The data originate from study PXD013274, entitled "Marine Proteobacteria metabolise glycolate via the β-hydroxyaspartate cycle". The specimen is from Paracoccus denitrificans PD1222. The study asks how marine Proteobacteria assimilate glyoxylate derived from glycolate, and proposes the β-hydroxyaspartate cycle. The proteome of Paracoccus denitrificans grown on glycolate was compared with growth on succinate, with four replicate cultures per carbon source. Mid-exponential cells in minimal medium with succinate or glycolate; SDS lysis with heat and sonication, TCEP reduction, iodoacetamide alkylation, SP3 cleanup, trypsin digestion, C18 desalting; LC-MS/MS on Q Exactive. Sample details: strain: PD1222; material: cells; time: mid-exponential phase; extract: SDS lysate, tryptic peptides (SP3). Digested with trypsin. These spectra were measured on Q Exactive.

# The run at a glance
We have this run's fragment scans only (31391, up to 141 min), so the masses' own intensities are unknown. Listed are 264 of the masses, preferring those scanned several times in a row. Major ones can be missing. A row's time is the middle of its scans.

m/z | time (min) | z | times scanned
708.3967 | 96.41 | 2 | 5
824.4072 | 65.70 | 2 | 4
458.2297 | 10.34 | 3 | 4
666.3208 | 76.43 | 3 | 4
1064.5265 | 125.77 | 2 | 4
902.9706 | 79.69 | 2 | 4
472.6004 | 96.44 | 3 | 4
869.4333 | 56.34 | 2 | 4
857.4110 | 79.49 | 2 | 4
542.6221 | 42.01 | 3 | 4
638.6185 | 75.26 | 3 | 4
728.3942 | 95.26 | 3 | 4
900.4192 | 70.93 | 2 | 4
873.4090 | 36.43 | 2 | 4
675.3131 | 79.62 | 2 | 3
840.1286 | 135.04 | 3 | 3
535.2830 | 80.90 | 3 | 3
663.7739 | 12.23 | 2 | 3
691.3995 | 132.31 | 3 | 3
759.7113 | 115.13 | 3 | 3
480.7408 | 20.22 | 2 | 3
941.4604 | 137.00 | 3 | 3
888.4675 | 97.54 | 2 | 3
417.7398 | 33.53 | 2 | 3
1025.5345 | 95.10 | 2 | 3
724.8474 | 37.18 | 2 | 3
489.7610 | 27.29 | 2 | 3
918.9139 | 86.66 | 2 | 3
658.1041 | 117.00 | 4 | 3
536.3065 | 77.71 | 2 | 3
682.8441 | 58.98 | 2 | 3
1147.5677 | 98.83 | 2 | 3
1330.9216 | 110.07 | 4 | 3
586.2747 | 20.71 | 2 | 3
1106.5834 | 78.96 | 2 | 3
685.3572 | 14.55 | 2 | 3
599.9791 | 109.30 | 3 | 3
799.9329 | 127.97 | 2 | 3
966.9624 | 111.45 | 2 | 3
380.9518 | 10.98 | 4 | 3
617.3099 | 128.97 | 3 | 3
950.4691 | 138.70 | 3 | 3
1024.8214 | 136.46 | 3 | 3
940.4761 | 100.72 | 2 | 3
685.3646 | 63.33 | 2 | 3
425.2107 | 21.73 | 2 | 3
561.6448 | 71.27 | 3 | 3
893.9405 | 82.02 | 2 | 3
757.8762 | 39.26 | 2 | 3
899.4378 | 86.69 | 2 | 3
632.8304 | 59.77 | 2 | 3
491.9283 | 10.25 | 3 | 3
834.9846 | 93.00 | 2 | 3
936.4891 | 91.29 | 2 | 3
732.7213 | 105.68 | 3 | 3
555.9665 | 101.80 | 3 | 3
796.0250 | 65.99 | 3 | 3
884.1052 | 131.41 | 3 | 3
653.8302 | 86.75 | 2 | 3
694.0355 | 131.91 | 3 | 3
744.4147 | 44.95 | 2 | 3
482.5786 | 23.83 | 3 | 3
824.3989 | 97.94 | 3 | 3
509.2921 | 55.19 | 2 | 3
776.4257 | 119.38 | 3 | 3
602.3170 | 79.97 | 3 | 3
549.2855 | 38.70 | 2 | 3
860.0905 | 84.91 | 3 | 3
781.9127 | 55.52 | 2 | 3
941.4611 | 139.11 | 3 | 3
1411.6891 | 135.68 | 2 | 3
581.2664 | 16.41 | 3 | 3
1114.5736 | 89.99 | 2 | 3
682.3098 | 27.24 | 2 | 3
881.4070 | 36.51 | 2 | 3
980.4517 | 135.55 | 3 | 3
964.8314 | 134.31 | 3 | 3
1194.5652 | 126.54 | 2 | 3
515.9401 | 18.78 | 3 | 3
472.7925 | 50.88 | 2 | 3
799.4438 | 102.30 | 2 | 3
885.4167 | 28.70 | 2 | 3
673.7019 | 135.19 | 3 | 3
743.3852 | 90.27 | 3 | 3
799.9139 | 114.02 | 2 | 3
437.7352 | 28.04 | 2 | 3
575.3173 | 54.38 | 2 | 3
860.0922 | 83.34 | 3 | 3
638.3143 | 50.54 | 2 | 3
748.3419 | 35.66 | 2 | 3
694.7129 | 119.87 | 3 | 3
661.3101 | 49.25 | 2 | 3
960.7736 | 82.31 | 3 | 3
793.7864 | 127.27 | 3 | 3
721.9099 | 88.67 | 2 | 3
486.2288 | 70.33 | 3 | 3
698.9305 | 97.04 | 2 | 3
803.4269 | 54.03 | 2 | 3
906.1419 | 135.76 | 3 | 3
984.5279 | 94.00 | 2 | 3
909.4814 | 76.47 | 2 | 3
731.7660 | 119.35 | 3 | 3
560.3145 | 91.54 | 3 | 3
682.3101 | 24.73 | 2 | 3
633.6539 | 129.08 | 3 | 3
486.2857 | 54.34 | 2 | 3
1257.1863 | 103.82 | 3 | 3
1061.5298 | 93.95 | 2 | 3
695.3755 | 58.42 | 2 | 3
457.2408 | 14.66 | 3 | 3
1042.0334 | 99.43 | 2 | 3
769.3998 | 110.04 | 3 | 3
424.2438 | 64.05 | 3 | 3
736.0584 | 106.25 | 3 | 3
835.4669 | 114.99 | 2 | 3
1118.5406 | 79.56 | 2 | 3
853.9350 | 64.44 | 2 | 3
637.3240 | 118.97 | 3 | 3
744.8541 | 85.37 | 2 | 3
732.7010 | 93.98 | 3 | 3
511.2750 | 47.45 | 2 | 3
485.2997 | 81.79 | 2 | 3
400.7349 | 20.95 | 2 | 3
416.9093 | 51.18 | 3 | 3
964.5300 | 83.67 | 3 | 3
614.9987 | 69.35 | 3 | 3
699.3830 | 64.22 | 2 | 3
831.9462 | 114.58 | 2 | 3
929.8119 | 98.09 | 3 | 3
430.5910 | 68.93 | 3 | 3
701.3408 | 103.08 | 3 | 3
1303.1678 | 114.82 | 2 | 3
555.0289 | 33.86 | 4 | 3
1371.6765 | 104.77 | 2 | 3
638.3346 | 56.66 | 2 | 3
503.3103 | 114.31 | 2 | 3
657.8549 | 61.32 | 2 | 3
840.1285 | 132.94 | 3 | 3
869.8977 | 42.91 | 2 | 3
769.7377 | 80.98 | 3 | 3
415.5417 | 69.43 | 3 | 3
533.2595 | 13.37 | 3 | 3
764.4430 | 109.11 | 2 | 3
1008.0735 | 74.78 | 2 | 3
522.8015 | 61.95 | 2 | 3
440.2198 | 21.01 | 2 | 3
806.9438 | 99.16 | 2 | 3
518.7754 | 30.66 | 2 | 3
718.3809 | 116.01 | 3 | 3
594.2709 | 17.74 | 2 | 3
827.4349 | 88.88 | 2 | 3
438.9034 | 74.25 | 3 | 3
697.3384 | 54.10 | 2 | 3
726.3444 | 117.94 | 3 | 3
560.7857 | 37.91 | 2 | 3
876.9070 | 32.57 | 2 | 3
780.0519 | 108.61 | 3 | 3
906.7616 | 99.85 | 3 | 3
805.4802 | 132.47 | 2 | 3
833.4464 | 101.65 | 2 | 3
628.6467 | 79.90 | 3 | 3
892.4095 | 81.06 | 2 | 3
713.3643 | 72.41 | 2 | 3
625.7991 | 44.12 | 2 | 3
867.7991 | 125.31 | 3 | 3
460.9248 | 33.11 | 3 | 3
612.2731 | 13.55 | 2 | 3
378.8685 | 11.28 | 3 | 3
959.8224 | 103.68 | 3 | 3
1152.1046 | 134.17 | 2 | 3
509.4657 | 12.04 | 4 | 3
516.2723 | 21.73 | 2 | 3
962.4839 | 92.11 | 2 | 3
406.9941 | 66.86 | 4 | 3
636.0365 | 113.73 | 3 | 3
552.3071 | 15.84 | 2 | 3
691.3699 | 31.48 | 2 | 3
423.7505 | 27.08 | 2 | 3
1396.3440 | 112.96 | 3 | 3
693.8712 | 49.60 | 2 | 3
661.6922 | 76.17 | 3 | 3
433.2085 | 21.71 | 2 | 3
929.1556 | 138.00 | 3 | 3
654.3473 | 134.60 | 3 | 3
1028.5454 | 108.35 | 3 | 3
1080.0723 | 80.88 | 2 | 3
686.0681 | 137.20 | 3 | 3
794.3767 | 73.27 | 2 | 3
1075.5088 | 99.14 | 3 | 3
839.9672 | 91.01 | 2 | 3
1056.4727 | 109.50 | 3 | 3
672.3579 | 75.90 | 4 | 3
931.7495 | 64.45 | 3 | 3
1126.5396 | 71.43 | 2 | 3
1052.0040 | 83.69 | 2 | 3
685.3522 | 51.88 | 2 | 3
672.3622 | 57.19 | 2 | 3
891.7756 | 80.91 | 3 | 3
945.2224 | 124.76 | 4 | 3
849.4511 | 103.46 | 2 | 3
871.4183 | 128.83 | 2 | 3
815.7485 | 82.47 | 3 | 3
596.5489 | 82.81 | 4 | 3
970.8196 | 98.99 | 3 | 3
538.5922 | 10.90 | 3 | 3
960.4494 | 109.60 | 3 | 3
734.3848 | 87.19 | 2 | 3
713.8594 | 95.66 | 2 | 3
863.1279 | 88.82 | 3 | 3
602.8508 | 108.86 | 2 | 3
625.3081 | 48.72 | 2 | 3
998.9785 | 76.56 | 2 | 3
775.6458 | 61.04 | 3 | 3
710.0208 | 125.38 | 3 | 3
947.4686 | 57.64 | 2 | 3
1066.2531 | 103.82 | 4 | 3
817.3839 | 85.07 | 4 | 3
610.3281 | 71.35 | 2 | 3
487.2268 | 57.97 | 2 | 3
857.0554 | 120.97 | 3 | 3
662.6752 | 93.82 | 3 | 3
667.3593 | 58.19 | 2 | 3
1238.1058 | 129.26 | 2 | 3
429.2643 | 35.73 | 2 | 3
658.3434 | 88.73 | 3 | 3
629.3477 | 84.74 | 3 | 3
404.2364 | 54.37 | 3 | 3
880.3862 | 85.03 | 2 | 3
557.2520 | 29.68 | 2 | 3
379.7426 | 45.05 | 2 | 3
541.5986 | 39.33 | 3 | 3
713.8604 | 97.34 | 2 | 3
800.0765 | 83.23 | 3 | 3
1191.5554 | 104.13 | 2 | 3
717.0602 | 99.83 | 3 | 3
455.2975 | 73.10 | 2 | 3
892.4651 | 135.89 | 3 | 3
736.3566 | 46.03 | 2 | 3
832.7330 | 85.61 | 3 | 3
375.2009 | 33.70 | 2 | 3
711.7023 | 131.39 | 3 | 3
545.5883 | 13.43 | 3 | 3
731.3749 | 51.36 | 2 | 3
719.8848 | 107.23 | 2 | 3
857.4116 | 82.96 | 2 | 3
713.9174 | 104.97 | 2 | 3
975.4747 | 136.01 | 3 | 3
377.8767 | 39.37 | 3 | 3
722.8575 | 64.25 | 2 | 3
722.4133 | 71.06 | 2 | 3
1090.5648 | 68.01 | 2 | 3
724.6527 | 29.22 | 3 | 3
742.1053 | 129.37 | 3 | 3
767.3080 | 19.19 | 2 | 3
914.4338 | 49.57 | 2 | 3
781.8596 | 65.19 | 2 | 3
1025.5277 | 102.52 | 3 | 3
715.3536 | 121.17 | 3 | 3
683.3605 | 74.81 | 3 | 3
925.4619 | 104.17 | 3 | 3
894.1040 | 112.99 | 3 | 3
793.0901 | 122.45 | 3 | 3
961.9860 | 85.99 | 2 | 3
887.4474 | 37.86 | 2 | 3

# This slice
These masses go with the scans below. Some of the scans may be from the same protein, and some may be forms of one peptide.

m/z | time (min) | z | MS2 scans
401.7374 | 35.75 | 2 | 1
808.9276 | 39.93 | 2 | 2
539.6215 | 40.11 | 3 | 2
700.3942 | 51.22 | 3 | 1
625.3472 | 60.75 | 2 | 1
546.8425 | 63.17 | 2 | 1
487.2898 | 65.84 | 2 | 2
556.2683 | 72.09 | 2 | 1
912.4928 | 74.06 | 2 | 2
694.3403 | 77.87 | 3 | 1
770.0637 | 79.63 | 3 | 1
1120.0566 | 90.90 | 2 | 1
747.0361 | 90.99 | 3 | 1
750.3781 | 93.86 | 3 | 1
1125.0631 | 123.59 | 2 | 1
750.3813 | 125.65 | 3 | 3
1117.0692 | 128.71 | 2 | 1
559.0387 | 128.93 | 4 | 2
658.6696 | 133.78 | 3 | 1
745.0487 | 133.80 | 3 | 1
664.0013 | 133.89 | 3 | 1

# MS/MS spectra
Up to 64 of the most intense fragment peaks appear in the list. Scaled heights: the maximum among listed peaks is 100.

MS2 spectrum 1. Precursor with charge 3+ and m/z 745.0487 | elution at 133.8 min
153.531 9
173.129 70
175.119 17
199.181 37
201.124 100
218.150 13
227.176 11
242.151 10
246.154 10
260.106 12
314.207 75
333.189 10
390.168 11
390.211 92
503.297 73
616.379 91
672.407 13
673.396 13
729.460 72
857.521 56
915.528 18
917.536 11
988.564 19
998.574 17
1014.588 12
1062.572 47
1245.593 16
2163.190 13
Matched peaks: 201.124: internal LS; 390.211: y4; 616.379: y6; 503.297: y5; 729.460: y7; 173.129: internal LS-28; 857.521: y8; 199.181: internal II-28; 988.564: y9; 175.119: y1; 260.106: internal MQ; 227.176: internal II; 242.151: internal QI; 333.189: y3; 246.154: y2
Peptide call: MKDLSANDVEAAMQIILGSAR, 90%

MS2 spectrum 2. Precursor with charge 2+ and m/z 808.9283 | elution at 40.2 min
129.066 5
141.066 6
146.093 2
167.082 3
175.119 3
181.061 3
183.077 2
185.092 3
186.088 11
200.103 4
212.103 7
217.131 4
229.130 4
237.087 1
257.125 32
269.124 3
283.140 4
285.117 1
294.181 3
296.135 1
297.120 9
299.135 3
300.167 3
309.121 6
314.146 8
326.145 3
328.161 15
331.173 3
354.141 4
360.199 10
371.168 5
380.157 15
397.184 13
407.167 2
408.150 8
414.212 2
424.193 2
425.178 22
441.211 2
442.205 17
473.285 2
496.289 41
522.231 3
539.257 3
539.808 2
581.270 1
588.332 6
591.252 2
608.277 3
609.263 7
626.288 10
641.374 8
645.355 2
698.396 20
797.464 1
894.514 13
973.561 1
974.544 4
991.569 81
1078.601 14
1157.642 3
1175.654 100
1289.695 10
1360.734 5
Matched peaks: 1175.654: y12; 991.569: y10; 496.289: y10^2; 257.125: b3; 425.178: b5-17; 698.396: y7; 442.205: b5; 328.161: b4; 1078.601: y11; 894.514: y9; 186.088: internal GQ; 1289.695: y13; 360.199: y3; 626.288: b7; 641.374: y6; 314.146: internal QAN; 212.103: internal NP; 609.263: b7-17; 588.332: y12^2; 371.168: internal GQAN; 129.066: b2; 1360.734: y14; 200.103: internal QA; 283.140: internal ANP; 229.130: a3; 974.544: y10-17; 175.119: y1; 185.092: internal PS; 300.167: a4; 522.231: b6-17; 299.135: internal NPS; 1157.642: y12-18; 294.181: internal PPV; 608.277: b7-18; 539.257: b6; 167.082: internal PS-18; 645.355: y13^2; 473.285: y4; 414.212: a5; 424.193: b5-18; 539.808: y11^2; 797.464: y8
Peptide call: AGQANPSPPVGPALGQR, 99%

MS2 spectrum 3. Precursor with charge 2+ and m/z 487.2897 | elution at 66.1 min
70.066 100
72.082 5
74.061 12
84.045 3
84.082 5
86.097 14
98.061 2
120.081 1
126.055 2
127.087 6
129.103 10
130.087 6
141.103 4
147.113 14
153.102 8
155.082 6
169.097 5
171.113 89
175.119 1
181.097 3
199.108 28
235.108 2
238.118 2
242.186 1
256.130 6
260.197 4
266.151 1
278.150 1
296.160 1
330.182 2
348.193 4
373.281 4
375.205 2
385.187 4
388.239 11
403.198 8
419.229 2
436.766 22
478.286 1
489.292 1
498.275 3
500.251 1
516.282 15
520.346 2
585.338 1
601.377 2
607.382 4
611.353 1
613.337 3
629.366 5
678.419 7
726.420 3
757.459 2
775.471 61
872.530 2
Matched peaks: 70.066: imm P; 171.113: a2; 775.471: y7; 199.108: b2; 436.766: y8^2; 516.282: internal PASFL; 147.113: y1; 86.097: imm L/I; 74.061: a1; 388.239: y7^2; 129.103: y1-18; 403.198: internal PASF; 678.419: y6; 256.130: internal PAS; 130.087: y1-17; 629.366: internal PASFLL; 84.082: imm K-17; 169.097: internal PA; 260.197: y2; 373.281: y3; 607.382: y5; 348.193: internal SFL; 141.103: internal PA-28; 613.337: internal PPASFL; 181.097: b2-18; 872.530: y8; 520.346: y4; 238.118: internal PAS-18; 419.229: internal ASFL; 235.108: internal SF; 757.459: y7-18; 330.182: internal SFL-18; 478.286: p-18^2; 278.150: b3-18; 242.186: y2-18; 266.151: internal PPA; 296.160: b3; 500.251: internal PPASF; 120.081: imm F
Peptide call: TPPASFLLK, 99%

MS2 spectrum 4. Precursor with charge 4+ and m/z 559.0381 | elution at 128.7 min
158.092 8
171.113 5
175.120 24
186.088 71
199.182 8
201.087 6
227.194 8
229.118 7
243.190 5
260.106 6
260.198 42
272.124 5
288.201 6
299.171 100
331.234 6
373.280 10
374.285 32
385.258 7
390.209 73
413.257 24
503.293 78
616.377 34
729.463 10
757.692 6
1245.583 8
The same neutral mass as scan 1, in a different charge state, but 5 min earlier. Shared peaks include scan 1's y1, y4, y5, y6 and y7.
Matched peaks: 503.293: y5; 390.209: y4; 616.377: y6; 175.120: y1; 729.463: y7; 1245.583: b12; 158.092: y1-17; 272.124: internal EAA
Peptide call: MKDLSANDVEAAMQIILGSAR, 90%

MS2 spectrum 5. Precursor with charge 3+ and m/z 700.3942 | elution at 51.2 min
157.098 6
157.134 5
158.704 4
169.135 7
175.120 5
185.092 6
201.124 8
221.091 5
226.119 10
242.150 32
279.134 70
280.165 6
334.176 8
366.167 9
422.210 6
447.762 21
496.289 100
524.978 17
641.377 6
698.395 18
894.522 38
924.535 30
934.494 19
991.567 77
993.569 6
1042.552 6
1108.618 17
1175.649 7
Compared with scan 2, this peptide measures about 482.32 Da heavier. Shared peaks include scan 2's y1, y6, y7, y9, y10, y10^2 and y12. Shifted by that mass: that scan's b5 to 924.535 (b9 here), b7 to 1108.618 (b11 here).
Matched peaks: 496.289: y10^2; 991.567: y10; 894.522: y9; 242.150: b2; 924.535: b9; 447.762: y9^2; 698.395: y7; 1108.618: b11; 226.119: internal GPA; 1175.649: y12; 157.098: internal VG; 185.092: internal PS; 641.377: y6; 175.120: y1
Peptide call: LQIKAGQANPSPPVGPALGQR, 90%

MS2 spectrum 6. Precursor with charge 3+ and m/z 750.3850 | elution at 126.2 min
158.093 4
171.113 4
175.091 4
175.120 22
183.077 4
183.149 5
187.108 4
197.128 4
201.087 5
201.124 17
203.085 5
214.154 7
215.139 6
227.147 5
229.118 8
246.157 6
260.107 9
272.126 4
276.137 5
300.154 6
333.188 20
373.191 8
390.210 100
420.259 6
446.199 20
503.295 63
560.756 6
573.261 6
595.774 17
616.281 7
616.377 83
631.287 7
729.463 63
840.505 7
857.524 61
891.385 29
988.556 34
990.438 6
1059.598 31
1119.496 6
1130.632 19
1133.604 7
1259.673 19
Compared with scan 1, the neutral mass is about 16.01 Da heavier. The peaks in common include that scan's y2, y3, y4, y5, y6, y7, y8 and y9.
Matched peaks: 390.210: y4; 616.377: y6; 503.295: y5; 729.463: y7; 857.524: y8; 988.556: y9; 1059.598: y10; 891.385: b8; 175.120: y1; 446.199: b8^2; 333.188: y3; 1259.673: y12; 1130.632: y11; 595.774: b11^2; 201.124: internal LS; 260.107: internal MQ; 229.118: internal DL; 373.191: internal MQI; 631.287: b12^2; 840.505: y8-17; 573.261: b5-18; 1119.496: b10; 246.157: y2; 420.259: y8-18^2; 300.154: internal VEA; 203.085: internal AM; 276.137: b2; 201.087: internal EA; 158.093: y1-17; 171.113: internal LG; 175.091: internal AM-28; 272.126: internal EAA; 183.077: internal EA-18
Peptide call: M(ox)KDLSANDVEAAMQIILGSAR, 90%

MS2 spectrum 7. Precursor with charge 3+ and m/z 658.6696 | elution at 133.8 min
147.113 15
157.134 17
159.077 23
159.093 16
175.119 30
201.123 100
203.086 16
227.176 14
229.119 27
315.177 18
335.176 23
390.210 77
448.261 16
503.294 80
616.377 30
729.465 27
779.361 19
Relative to scan 4, this peptide measures about 259.14 Da lighter. Shared peaks include that scan's y1, y4, y5, y6 and y7.
Matched peaks: 201.123: a2; 503.294: y5; 390.210: y4; 175.119: y1; 616.377: y6; 229.119: b2; 729.465: y7; 159.077: internal SA; 315.177: y3-18; 203.086: internal AM; 227.176: internal II
Peptide call: DLSANDVEAAMQIILGSAR, 90%

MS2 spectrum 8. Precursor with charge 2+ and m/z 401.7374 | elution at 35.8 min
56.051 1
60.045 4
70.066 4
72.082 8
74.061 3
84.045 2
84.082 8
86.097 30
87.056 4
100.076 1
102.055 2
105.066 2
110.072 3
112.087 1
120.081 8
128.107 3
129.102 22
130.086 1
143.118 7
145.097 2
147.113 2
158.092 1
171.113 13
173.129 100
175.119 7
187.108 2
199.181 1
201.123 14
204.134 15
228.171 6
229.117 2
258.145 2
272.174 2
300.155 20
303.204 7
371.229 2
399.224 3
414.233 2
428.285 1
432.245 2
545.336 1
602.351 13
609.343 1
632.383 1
Matched peaks: 173.129: a2; 86.097: imm L/I; 300.155: internal GIE; 204.134: y2; 201.123: b2; 602.351: y6; 171.113: internal IG; 72.082: imm V; 84.082: imm K-17; 303.204: y3; 143.118: internal IG-28; 228.171: internal VK; 60.045: a1; 399.224: internal GIEV; 258.145: b3; 102.055: imm E; 432.245: y4; 187.108: y2-17; 84.045: imm E-18; 371.229: b4; 414.233: y4-18; 229.117: internal EV
Peptide call: SIGIEVKG, 99%

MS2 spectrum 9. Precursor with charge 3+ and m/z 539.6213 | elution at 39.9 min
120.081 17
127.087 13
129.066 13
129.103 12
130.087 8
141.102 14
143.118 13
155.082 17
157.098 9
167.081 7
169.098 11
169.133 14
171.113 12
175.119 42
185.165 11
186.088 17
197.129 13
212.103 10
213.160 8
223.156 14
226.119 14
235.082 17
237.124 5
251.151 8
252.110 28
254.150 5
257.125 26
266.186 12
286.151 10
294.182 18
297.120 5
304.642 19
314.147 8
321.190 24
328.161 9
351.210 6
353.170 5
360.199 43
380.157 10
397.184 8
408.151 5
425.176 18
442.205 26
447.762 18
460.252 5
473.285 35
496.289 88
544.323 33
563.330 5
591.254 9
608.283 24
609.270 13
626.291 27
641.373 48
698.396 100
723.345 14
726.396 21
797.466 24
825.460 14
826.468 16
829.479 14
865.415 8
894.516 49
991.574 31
Same neutral mass as scan 2, at another charge and at about the same time. The peaks in common include scan 2's y3, y4, y6, y7, y8, y9, y10 and y10^2.
Matched peaks: 698.396: y7; 496.289: y10^2; 894.516: y9; 641.373: y6; 360.199: y3; 175.119: y1; 473.285: y4; 544.323: y5; 991.574: y10; 626.291: b7; 442.205: b5; 257.125: b3; 608.283: b7-18; 797.466: y8; 321.190: y6^2; 447.762: y9^2; 294.182: internal PPV; 425.176: b5-17; 155.082: internal GP; 186.088: internal GQ; 169.133: internal PV-28; 226.119: internal GPA; 141.102: internal PA-28; 723.345: b8; 609.270: b7-17; 129.066: b2; 197.129: internal PV; 127.087: internal GP-28; 143.118: internal LG-28; 171.113: internal LG; 129.103: internal VG-28; 169.098: internal PA; 286.151: y2-17; 212.103: internal NP; 328.161: b4; 157.098: internal VG; 314.147: internal QAN; 254.150: internal PVG
Peptide call: AGQANPSPPVGPALGQR, 99%

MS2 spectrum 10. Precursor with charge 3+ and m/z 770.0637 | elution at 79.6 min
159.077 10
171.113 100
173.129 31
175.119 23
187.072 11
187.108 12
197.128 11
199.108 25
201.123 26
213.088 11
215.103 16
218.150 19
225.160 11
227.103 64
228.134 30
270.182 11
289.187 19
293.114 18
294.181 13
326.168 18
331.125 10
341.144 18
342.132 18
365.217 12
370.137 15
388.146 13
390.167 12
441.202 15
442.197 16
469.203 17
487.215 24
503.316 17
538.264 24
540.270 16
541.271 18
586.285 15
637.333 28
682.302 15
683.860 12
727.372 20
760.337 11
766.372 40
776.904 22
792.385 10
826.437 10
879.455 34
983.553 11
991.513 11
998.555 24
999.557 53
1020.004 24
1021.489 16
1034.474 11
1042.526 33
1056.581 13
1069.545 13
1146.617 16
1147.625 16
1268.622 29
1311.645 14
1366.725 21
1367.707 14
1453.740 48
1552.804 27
Matched peaks: 171.113: b2; 1453.740: y13; 1552.804: y14; 201.123: y2-17; 1020.004: y20^2; 776.904: y14^2; 727.372: y13^2; 218.150: y2; 289.187: y3; 503.316: y5; 1147.625: y10 isotope; 1146.617: y10; 1069.545: y21^2; 683.860: y12^2; 270.182: b3; 983.553: y9; 826.437: y15^2; 331.125: internal GSAD
Peptide call: AVVGGSADVVSGYYEHTITLAAK, 99%

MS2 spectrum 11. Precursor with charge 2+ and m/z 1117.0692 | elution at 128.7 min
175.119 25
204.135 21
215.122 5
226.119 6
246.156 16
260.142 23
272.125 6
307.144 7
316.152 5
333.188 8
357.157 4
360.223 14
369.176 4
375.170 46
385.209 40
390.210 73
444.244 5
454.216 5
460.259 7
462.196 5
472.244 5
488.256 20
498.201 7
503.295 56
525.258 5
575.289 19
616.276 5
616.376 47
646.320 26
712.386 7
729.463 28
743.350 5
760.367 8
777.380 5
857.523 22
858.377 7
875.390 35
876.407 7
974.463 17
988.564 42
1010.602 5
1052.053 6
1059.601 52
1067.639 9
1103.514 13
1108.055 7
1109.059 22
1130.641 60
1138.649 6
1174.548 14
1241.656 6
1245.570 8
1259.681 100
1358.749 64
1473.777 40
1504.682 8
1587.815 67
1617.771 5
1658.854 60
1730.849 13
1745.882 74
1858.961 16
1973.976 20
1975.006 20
The same neutral mass as scan 1, in a different charge state, but 5 min earlier. Recurring here: scan 1's y2, y3, y4, y5, y6, y7, y8 and y9.
Matched peaks: 1259.681: y12; 1745.882: y17; 390.210: y4; 1587.815: y15; 1358.749: y13; 1130.641: y11; 1658.854: y16; 503.295: y5; 1059.601: y10; 616.376: y6; 375.170: b3; 988.564: y9; 1473.777: y14; 875.390: b8; 729.463: y7; 646.320: b6; 175.119: y1; 260.142: b2; 857.523: y8; 488.256: b4; 575.289: b5; 974.463: b9; 1858.961: y18; 246.156: y2; 1174.548: b11; 1730.849: b16; 1103.514: b10; 1245.570: b12; 760.367: b7; 333.188: y3; 1504.682: b14; 858.377: b8-17; 460.259: a4; 1108.055: p-18^2; 272.125: internal EAA; 1617.771: b15; 444.244: internal KDLS; 316.152: internal DLS; 357.157: b3-18
Peptide call: MKDLSANDVEAAMQIILGSAR, 99%

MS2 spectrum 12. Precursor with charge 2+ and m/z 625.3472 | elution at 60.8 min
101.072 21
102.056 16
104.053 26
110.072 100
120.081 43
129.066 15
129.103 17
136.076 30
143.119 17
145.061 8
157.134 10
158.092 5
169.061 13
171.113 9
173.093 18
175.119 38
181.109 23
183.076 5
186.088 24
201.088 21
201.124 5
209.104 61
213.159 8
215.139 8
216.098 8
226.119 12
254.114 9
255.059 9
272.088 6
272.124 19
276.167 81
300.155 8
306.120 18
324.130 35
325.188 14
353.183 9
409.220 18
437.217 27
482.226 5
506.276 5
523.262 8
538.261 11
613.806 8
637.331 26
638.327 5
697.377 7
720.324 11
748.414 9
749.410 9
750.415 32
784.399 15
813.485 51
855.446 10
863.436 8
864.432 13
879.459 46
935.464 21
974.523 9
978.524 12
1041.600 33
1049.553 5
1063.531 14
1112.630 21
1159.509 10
Matched peaks: 110.072: imm H; 276.167: y2; 209.104: b2; 813.485: y7; 175.119: y1; 324.130: b3; 1041.600: y9; 437.217: b4; 181.109: a2; 1112.630: y10; 306.120: b3-18; 974.523: b9; 300.155: internal ADL; 213.159: internal LV; 158.092: y1-17
Peptide call: HADLPILVDTR, 99%
Further peaks fit a co-eluting peptide: EAAVELVEYAR, charge 2, m/z 625.32; its peaks: 201.088: b2; 272.124: b3; 409.220: y3; 538.261: y4; 637.331: y5; 750.415: y6; 879.459: y7; 978.524: y8

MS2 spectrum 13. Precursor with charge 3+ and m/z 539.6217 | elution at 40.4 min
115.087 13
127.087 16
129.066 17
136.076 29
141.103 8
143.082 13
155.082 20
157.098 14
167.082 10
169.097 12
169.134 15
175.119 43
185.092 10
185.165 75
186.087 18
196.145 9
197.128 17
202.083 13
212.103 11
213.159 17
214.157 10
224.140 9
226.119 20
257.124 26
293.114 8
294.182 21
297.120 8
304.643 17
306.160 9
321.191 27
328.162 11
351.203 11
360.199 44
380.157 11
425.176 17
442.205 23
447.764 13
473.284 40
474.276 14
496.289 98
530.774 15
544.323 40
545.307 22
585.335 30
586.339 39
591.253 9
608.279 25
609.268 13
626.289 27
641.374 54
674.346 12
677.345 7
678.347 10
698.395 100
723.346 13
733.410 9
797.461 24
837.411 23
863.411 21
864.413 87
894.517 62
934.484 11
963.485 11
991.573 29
Same precursor as scan 9. The peaks in common include scan 9's y6, y6^2, y7, y8, y9, y9^2, y10 and y10^2.
Matched peaks: 698.395: y7; 496.289: y10^2; 894.517: y9; 641.374: y6; 360.199: y3; 175.119: y1; 473.284: y4; 544.323: y5; 991.573: y10; 321.191: y6^2; 626.289: b7; 257.124: b3; 608.279: b7-18; 797.461: y8; 442.205: b5; 294.182: internal PPV; 226.119: internal GPA; 155.082: internal GP; 186.087: internal GQ; 425.176: b5-17; 197.128: internal PV; 129.066: b2; 127.087: internal GP-28; 169.134: internal PV-28; 157.098: internal VG; 723.346: b8; 447.764: y9^2; 609.268: b7-17; 169.097: internal PA; 212.103: internal NP; 351.203: internal PPVG; 328.162: b4; 185.092: internal PS; 167.082: internal PS-18; 141.103: internal PA-28
Peptide call: AGQANPSPPVGPALGQR, 99%

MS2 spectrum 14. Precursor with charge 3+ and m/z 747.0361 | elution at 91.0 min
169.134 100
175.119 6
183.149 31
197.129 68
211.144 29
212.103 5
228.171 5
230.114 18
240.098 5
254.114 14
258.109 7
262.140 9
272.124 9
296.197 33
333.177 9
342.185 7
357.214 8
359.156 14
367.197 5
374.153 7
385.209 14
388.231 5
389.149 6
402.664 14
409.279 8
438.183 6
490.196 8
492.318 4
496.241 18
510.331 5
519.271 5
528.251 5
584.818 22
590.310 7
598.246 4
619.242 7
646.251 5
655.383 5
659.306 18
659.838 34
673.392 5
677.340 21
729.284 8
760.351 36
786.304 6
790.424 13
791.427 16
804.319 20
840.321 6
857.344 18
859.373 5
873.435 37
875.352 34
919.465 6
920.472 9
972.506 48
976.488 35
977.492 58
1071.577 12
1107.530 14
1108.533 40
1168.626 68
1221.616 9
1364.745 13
Matched peaks: 1168.626: y10; 972.506: y8; 873.435: y7; 760.351: y6; 875.352: b8; 296.197: internal VPV; 584.818: y10^2; 804.319: b7; 659.306: y5; 496.241: y4; 230.114: b2; 857.344: b8-18; 359.156: b3; 1364.745: y12; 1071.577: y9; 333.177: y3; 262.140: y2; 409.279: internal PVVI; 490.196: b4; 729.284: b6-18; 619.242: b5; 786.304: b7-18; 389.149: internal QEM; 510.331: internal PVVIT; 673.392: internal PVVITY; 212.103: b2-18; 492.318: internal PVPVV
Peptide call: TQEMEQGAPVPVVITYYADK, 99%
Further peaks fit a co-eluting peptide: SSPLMGELSAMAAAR, charge 2, m/z 746.37; its peaks: 175.119: y1; 272.124: b3; 385.209: b4; 388.231: y4; 519.271: y5; 590.310: y6; 677.340: y7; 790.424: y8; 919.465: y9; 976.488: y10; 1107.530: y11

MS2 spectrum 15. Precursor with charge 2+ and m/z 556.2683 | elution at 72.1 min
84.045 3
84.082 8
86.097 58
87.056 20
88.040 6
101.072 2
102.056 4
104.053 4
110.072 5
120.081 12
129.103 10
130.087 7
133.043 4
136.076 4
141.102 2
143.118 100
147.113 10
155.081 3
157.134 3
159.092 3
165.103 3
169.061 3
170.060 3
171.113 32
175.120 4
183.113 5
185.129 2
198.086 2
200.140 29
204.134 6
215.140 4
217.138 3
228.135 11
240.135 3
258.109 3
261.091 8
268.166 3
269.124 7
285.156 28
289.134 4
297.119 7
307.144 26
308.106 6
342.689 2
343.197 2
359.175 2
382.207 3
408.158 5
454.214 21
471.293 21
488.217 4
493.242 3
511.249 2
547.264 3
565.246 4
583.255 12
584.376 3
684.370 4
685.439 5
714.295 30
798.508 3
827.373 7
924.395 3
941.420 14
Matched peaks: 143.118: a2; 86.097: imm L/I; 171.113: b2; 714.295: y5; 200.140: internal IN-28; 285.156: b3; 307.144: y2; 454.214: y3; 87.056: imm N; 941.420: y7; 583.255: y4; 120.081: imm F; 228.135: internal IN; 129.103: y1-18; 147.113: y1; 84.082: imm K-17; 261.091: internal ME; 130.087: y1-17; 827.373: y6; 308.106: internal FC(cam); 408.158: internal MEF; 133.043: imm C(cam); 289.134: y2-18; 565.246: y4-18; 104.053: imm M; 102.056: imm E; 488.217: internal NIME; 924.395: y7-17; 84.045: imm E-18; 547.264: p-18^2; 359.175: internal NIM
Peptide call: GINIMEFC(cam)K, 99%

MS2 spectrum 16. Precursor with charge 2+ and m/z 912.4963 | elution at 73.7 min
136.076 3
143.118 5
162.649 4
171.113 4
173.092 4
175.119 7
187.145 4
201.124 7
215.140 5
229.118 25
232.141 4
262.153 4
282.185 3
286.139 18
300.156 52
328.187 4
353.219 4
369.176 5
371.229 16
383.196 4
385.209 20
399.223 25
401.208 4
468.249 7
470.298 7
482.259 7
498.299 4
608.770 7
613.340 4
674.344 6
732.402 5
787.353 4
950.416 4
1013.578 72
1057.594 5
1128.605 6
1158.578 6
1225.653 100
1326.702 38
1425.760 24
Matched peaks: 1225.653: y11; 1013.578: y9; 300.156: b3; 1326.702: y12; 229.118: b2; 399.223: b4; 1425.760: y13; 385.209: internal DAVV; 286.139: internal DAV; 371.229: a4; 175.119: y1; 201.124: a2; 470.298: a5; 1128.605: y10; 215.140: internal IT; 143.118: internal AV-28; 732.402: y6; 613.340: y11^2; 262.153: y2; 171.113: internal AV; 498.299: b5; 187.145: internal IT-28
Peptide call: IDAVVTPDPAITQLQSR, 99%

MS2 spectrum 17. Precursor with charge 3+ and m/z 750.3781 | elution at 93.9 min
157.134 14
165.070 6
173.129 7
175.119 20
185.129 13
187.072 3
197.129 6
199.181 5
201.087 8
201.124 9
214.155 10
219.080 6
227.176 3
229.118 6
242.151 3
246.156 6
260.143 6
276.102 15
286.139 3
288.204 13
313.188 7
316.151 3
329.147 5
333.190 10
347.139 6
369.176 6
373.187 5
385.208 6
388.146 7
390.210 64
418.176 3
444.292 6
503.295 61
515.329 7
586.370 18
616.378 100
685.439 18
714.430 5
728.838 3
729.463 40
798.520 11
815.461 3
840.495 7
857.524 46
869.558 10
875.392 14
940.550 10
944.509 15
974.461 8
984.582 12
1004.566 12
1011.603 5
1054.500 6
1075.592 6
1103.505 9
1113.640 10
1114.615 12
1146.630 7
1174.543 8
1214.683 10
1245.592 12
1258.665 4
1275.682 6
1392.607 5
The same precursor as scan 6, but 32 min earlier. A modification may sit on another residue here, which would move the fragments between the two sites. Shared peaks include scan 6's y1, y2, y3, y4, y5, y6, y7 and y8.
Matched peaks: 616.378: y6; 390.210: y4; 503.295: y5; 857.524: y8; 729.463: y7; 175.119: y1; 276.102: internal M(ox)Q; 875.392: b8; 1245.592: b12; 1004.566: y9; 333.190: y3; 214.155: internal QI-28; 1103.505: b10; 201.124: internal LS; 974.461: b9; 1174.543: b11; 201.087: internal EA; 388.146: internal SAND; 840.495: y8-17; 173.129: internal LS-28; 1146.630: y11; 1075.592: y10; 1275.682: y12; 347.139: internal AM(ox)Q; 260.143: b2; 219.080: internal AM(ox); 229.118: internal DL; 246.156: y2; 199.181: internal II-28; 1011.603: y10-64; 329.147: internal NDV; 1392.607: b13; 373.187: y4-17; 242.151: internal QI; 418.176: internal AAM(ox)Q; 316.151: internal DLS; 227.176: internal II
Peptide call: MKDLSANDVEAAM(ox)QIILGSAR, 99%

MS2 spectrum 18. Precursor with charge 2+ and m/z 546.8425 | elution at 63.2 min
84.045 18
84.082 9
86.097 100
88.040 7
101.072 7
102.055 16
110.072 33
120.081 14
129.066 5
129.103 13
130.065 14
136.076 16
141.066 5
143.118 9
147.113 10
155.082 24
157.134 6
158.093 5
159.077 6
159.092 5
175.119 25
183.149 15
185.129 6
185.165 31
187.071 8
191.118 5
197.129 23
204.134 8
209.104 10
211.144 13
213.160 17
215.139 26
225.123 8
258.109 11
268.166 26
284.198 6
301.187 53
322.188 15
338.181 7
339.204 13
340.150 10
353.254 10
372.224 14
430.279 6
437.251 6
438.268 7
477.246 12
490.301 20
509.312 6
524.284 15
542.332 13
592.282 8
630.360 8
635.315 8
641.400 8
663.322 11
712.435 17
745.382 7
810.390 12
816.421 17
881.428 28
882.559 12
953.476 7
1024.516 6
Matched peaks: 86.097: imm L/I; 301.187: y3; 268.166: b3; 490.301: y11^2; 712.435: y8; 183.149: a2; 372.224: y4; 542.332: y6; 129.103: y1-18; 211.144: b2; 339.204: internal PGIA; 147.113: y1; 84.082: imm K-17; 641.400: y7; 204.134: y2; 438.268: internal PGIAV; 284.198: internal IAV; 509.312: internal PGIAVA
Peptide call: LPGIAVAVAPGK, 99%
Further peaks fit a co-eluting peptide: ELDAAIAHADAEIAAR, charge 3, m/z 546.28; its peaks: 175.119: y1; 430.279: y4; 630.360: y6; 745.382: y7; 816.421: y8; 953.476: y9; 1024.516: y10

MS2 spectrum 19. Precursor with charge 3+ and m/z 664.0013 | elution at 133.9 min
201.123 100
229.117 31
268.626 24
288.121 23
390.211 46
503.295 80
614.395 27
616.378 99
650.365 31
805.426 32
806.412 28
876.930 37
Relative to scan 7, this peptide measures about 16.00 Da heavier. Shared peaks include scan 7's b2, y4, y5 and y6.
Matched peaks: 201.123: a2; 616.378: y6; 503.295: y5; 390.211: y4; 229.117: b2
Peptide call: DLSANDVEAAM(ox)QIILGSAR, 60%

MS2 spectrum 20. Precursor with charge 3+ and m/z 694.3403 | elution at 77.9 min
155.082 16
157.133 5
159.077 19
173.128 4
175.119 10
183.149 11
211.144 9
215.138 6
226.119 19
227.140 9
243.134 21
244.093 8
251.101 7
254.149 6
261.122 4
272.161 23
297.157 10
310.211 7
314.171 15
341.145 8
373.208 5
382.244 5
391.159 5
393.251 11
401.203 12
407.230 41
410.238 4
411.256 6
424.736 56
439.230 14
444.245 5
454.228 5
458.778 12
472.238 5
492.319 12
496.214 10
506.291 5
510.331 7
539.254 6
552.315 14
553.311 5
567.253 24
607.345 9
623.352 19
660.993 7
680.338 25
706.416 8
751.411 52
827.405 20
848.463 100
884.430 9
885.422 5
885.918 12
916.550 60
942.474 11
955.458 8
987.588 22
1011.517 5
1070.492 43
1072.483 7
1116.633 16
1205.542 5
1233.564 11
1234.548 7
Matched peaks: 848.463: y8; 424.736: y8^2; 751.411: y7; 1070.492: b11; 680.338: b7; 567.253: b6; 827.405: b8; 226.119: internal PGA; 623.352: y5; 155.082: internal PG; 552.315: y4; 439.230: y3; 1233.564: b12; 175.119: y1; 297.157: internal PGAA; 496.214: b5; 884.430: b9; 955.458: b10; 244.093: internal GAD; 341.145: b4-18; 539.254: a6; 391.159: internal FGAD; 410.238: internal PGAAL; 261.122: internal YP
Peptide call: AADTHALFGADYPGAALYTR, 99%

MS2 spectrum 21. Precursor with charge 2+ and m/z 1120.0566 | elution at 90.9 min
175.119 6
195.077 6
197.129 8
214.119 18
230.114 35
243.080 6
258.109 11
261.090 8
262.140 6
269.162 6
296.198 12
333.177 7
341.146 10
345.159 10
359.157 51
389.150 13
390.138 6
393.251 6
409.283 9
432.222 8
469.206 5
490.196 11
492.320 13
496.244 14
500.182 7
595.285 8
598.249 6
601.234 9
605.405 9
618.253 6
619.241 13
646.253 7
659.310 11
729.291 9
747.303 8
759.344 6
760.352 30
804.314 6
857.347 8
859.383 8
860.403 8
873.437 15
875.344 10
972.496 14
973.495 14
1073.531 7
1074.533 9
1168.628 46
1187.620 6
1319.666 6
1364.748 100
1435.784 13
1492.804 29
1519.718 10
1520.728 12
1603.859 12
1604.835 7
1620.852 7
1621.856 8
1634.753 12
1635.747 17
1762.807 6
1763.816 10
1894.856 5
The same neutral mass as scan 14, in a different charge state and at about the same time. Shared peaks include that scan's y3, y4, y5, y6, y7, y8, y10 and y12.
Matched peaks: 1364.748: y12; 359.157: b3; 1168.628: y10; 230.114: b2; 760.352: y6; 1492.804: y14; 873.437: y7; 973.495: y8 isotope; 972.496: y8; 496.244: y4; 1435.784: y13; 492.320: internal PVPVV; 389.150: internal QEM; 619.241: b5; 296.198: internal VPV; 490.196: b4; 258.109: internal QE; 659.310: y5; 341.146: b3-18; 601.234: b5-18; 409.283: internal PVVI; 605.405: internal PVPVVI; 729.291: b6-18; 747.303: b6; 1621.856: y15 isotope; 857.347: b8-18; 197.129: internal PV; 261.090: internal EM; 1620.852: y15; 333.177: y3; 393.251: internal PVPV; 262.140: y2; 243.080: internal EM-18; 804.314: b7
Peptide call: TQEMEQGAPVPVVITYYADK, 99%

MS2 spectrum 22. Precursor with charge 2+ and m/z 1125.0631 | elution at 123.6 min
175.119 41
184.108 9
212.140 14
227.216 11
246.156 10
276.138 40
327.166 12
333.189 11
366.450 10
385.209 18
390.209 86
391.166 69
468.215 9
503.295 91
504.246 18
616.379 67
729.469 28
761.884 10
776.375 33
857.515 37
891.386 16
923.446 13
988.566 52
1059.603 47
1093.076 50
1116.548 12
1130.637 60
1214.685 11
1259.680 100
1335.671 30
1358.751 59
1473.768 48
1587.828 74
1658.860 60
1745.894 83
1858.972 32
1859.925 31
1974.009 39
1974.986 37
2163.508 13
Same neutral mass as scan 17, at another charge, but 30 min later. A modification may sit on another residue here, which would move the fragments between the two sites. Recurring here: that scan's y1, y2, y3, y4, y5, y6, y7 and y8.
Matched peaks: 1259.680: y12; 503.295: y5; 390.209: y4; 1745.894: y17; 1587.828: y15; 391.166: b3; 616.379: y6; 1130.637: y11; 1658.860: y16; 1358.751: y13; 988.566: y9; 1093.076: p-64^2; 1473.768: y14; 1059.603: y10; 175.119: y1; 276.138: b2; 1974.009: y19; 857.515: y8; 776.375: b7; 1858.972: y18; 1859.925: b17; 729.469: y7; 504.246: b4; 891.386: b8; 212.140: b2-64; 1116.548: p-17^2; 327.166: b3-64; 333.189: y3; 246.156: y2
Peptide call: M(ox)KDLSANDVEAAMQIILGSAR, 99%

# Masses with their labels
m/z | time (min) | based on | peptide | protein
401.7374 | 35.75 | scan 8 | SIGIEVKG | rplK
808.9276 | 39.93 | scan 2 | AGQANPSPPVGPALGQR | rplK
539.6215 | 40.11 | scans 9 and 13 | AGQANPSPPVGPALGQR | rplK
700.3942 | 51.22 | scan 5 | LQIKAGQANPSPPVGPALGQR | rplK
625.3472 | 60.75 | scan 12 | HADLPILVDTR | Substrate-binding region of ABC-type glycine betaine transport system (A1BBP7)
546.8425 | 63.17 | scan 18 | LPGIAVAVAPGK | Substrate-binding region of ABC-type glycine betaine transport system (A1BBP7)
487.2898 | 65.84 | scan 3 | TPPASFLLK | rplK
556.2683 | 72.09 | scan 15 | GINIMEFC(cam)K | rplK
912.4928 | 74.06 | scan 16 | IDAVVTPDPAITQLQSR | Substrate-binding region of ABC-type glycine betaine transport system (A1BBP7)
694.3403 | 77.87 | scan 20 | AADTHALFGADYPGAALYTR | Substrate-binding region of ABC-type glycine betaine transport system (A1BBP7)
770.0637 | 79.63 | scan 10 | AVVGGSADVVSGYYEHTITLAAK | Substrate-binding region of ABC-type glycine betaine transport system (A1BBP7)
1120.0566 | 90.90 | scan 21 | TQEMEQGAPVPVVITYYADK | rplK
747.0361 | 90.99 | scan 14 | TQEMEQGAPVPVVITYYADK | rplK
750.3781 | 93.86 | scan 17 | MKDLSANDVEAAM(ox)QIILGSAR | rplK
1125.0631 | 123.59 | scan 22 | M(ox)KDLSANDVEAAMQIILGSAR | rplK
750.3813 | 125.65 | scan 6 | M(ox)KDLSANDVEAAMQIILGSAR | rplK
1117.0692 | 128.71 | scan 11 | MKDLSANDVEAAMQIILGSAR | rplK
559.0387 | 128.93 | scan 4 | MKDLSANDVEAAMQIILGSAR | rplK
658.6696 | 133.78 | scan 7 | DLSANDVEAAMQIILGSAR | rplK
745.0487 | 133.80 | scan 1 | MKDLSANDVEAAMQIILGSAR | rplK
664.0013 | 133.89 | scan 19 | DLSANDVEAAM(ox)QIILGSAR (uncertain) | rplK, if the peptide is right

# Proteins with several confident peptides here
- Scans 1, 2, 3, 4, 5, 6, 7, 8, 9, 11, 13, 14, 15, 17, 21 and 22: 8 peptides of Large ribosomal subunit protein uL11 (rplK, A1B011). These scans cover residues 11-40, 46-65, 73-81 and 122-150 of its 150 residues. Scan 19 may belong here too.
- Scans 10, 12, 16, 18 and 20: 5 peptides of Substrate-binding region of ABC-type glycine betaine transport system (Pden_4881, A1BBP7). These scans cover residues 69-91, 104-115, 177-204 and 206-225 of its 333 residues.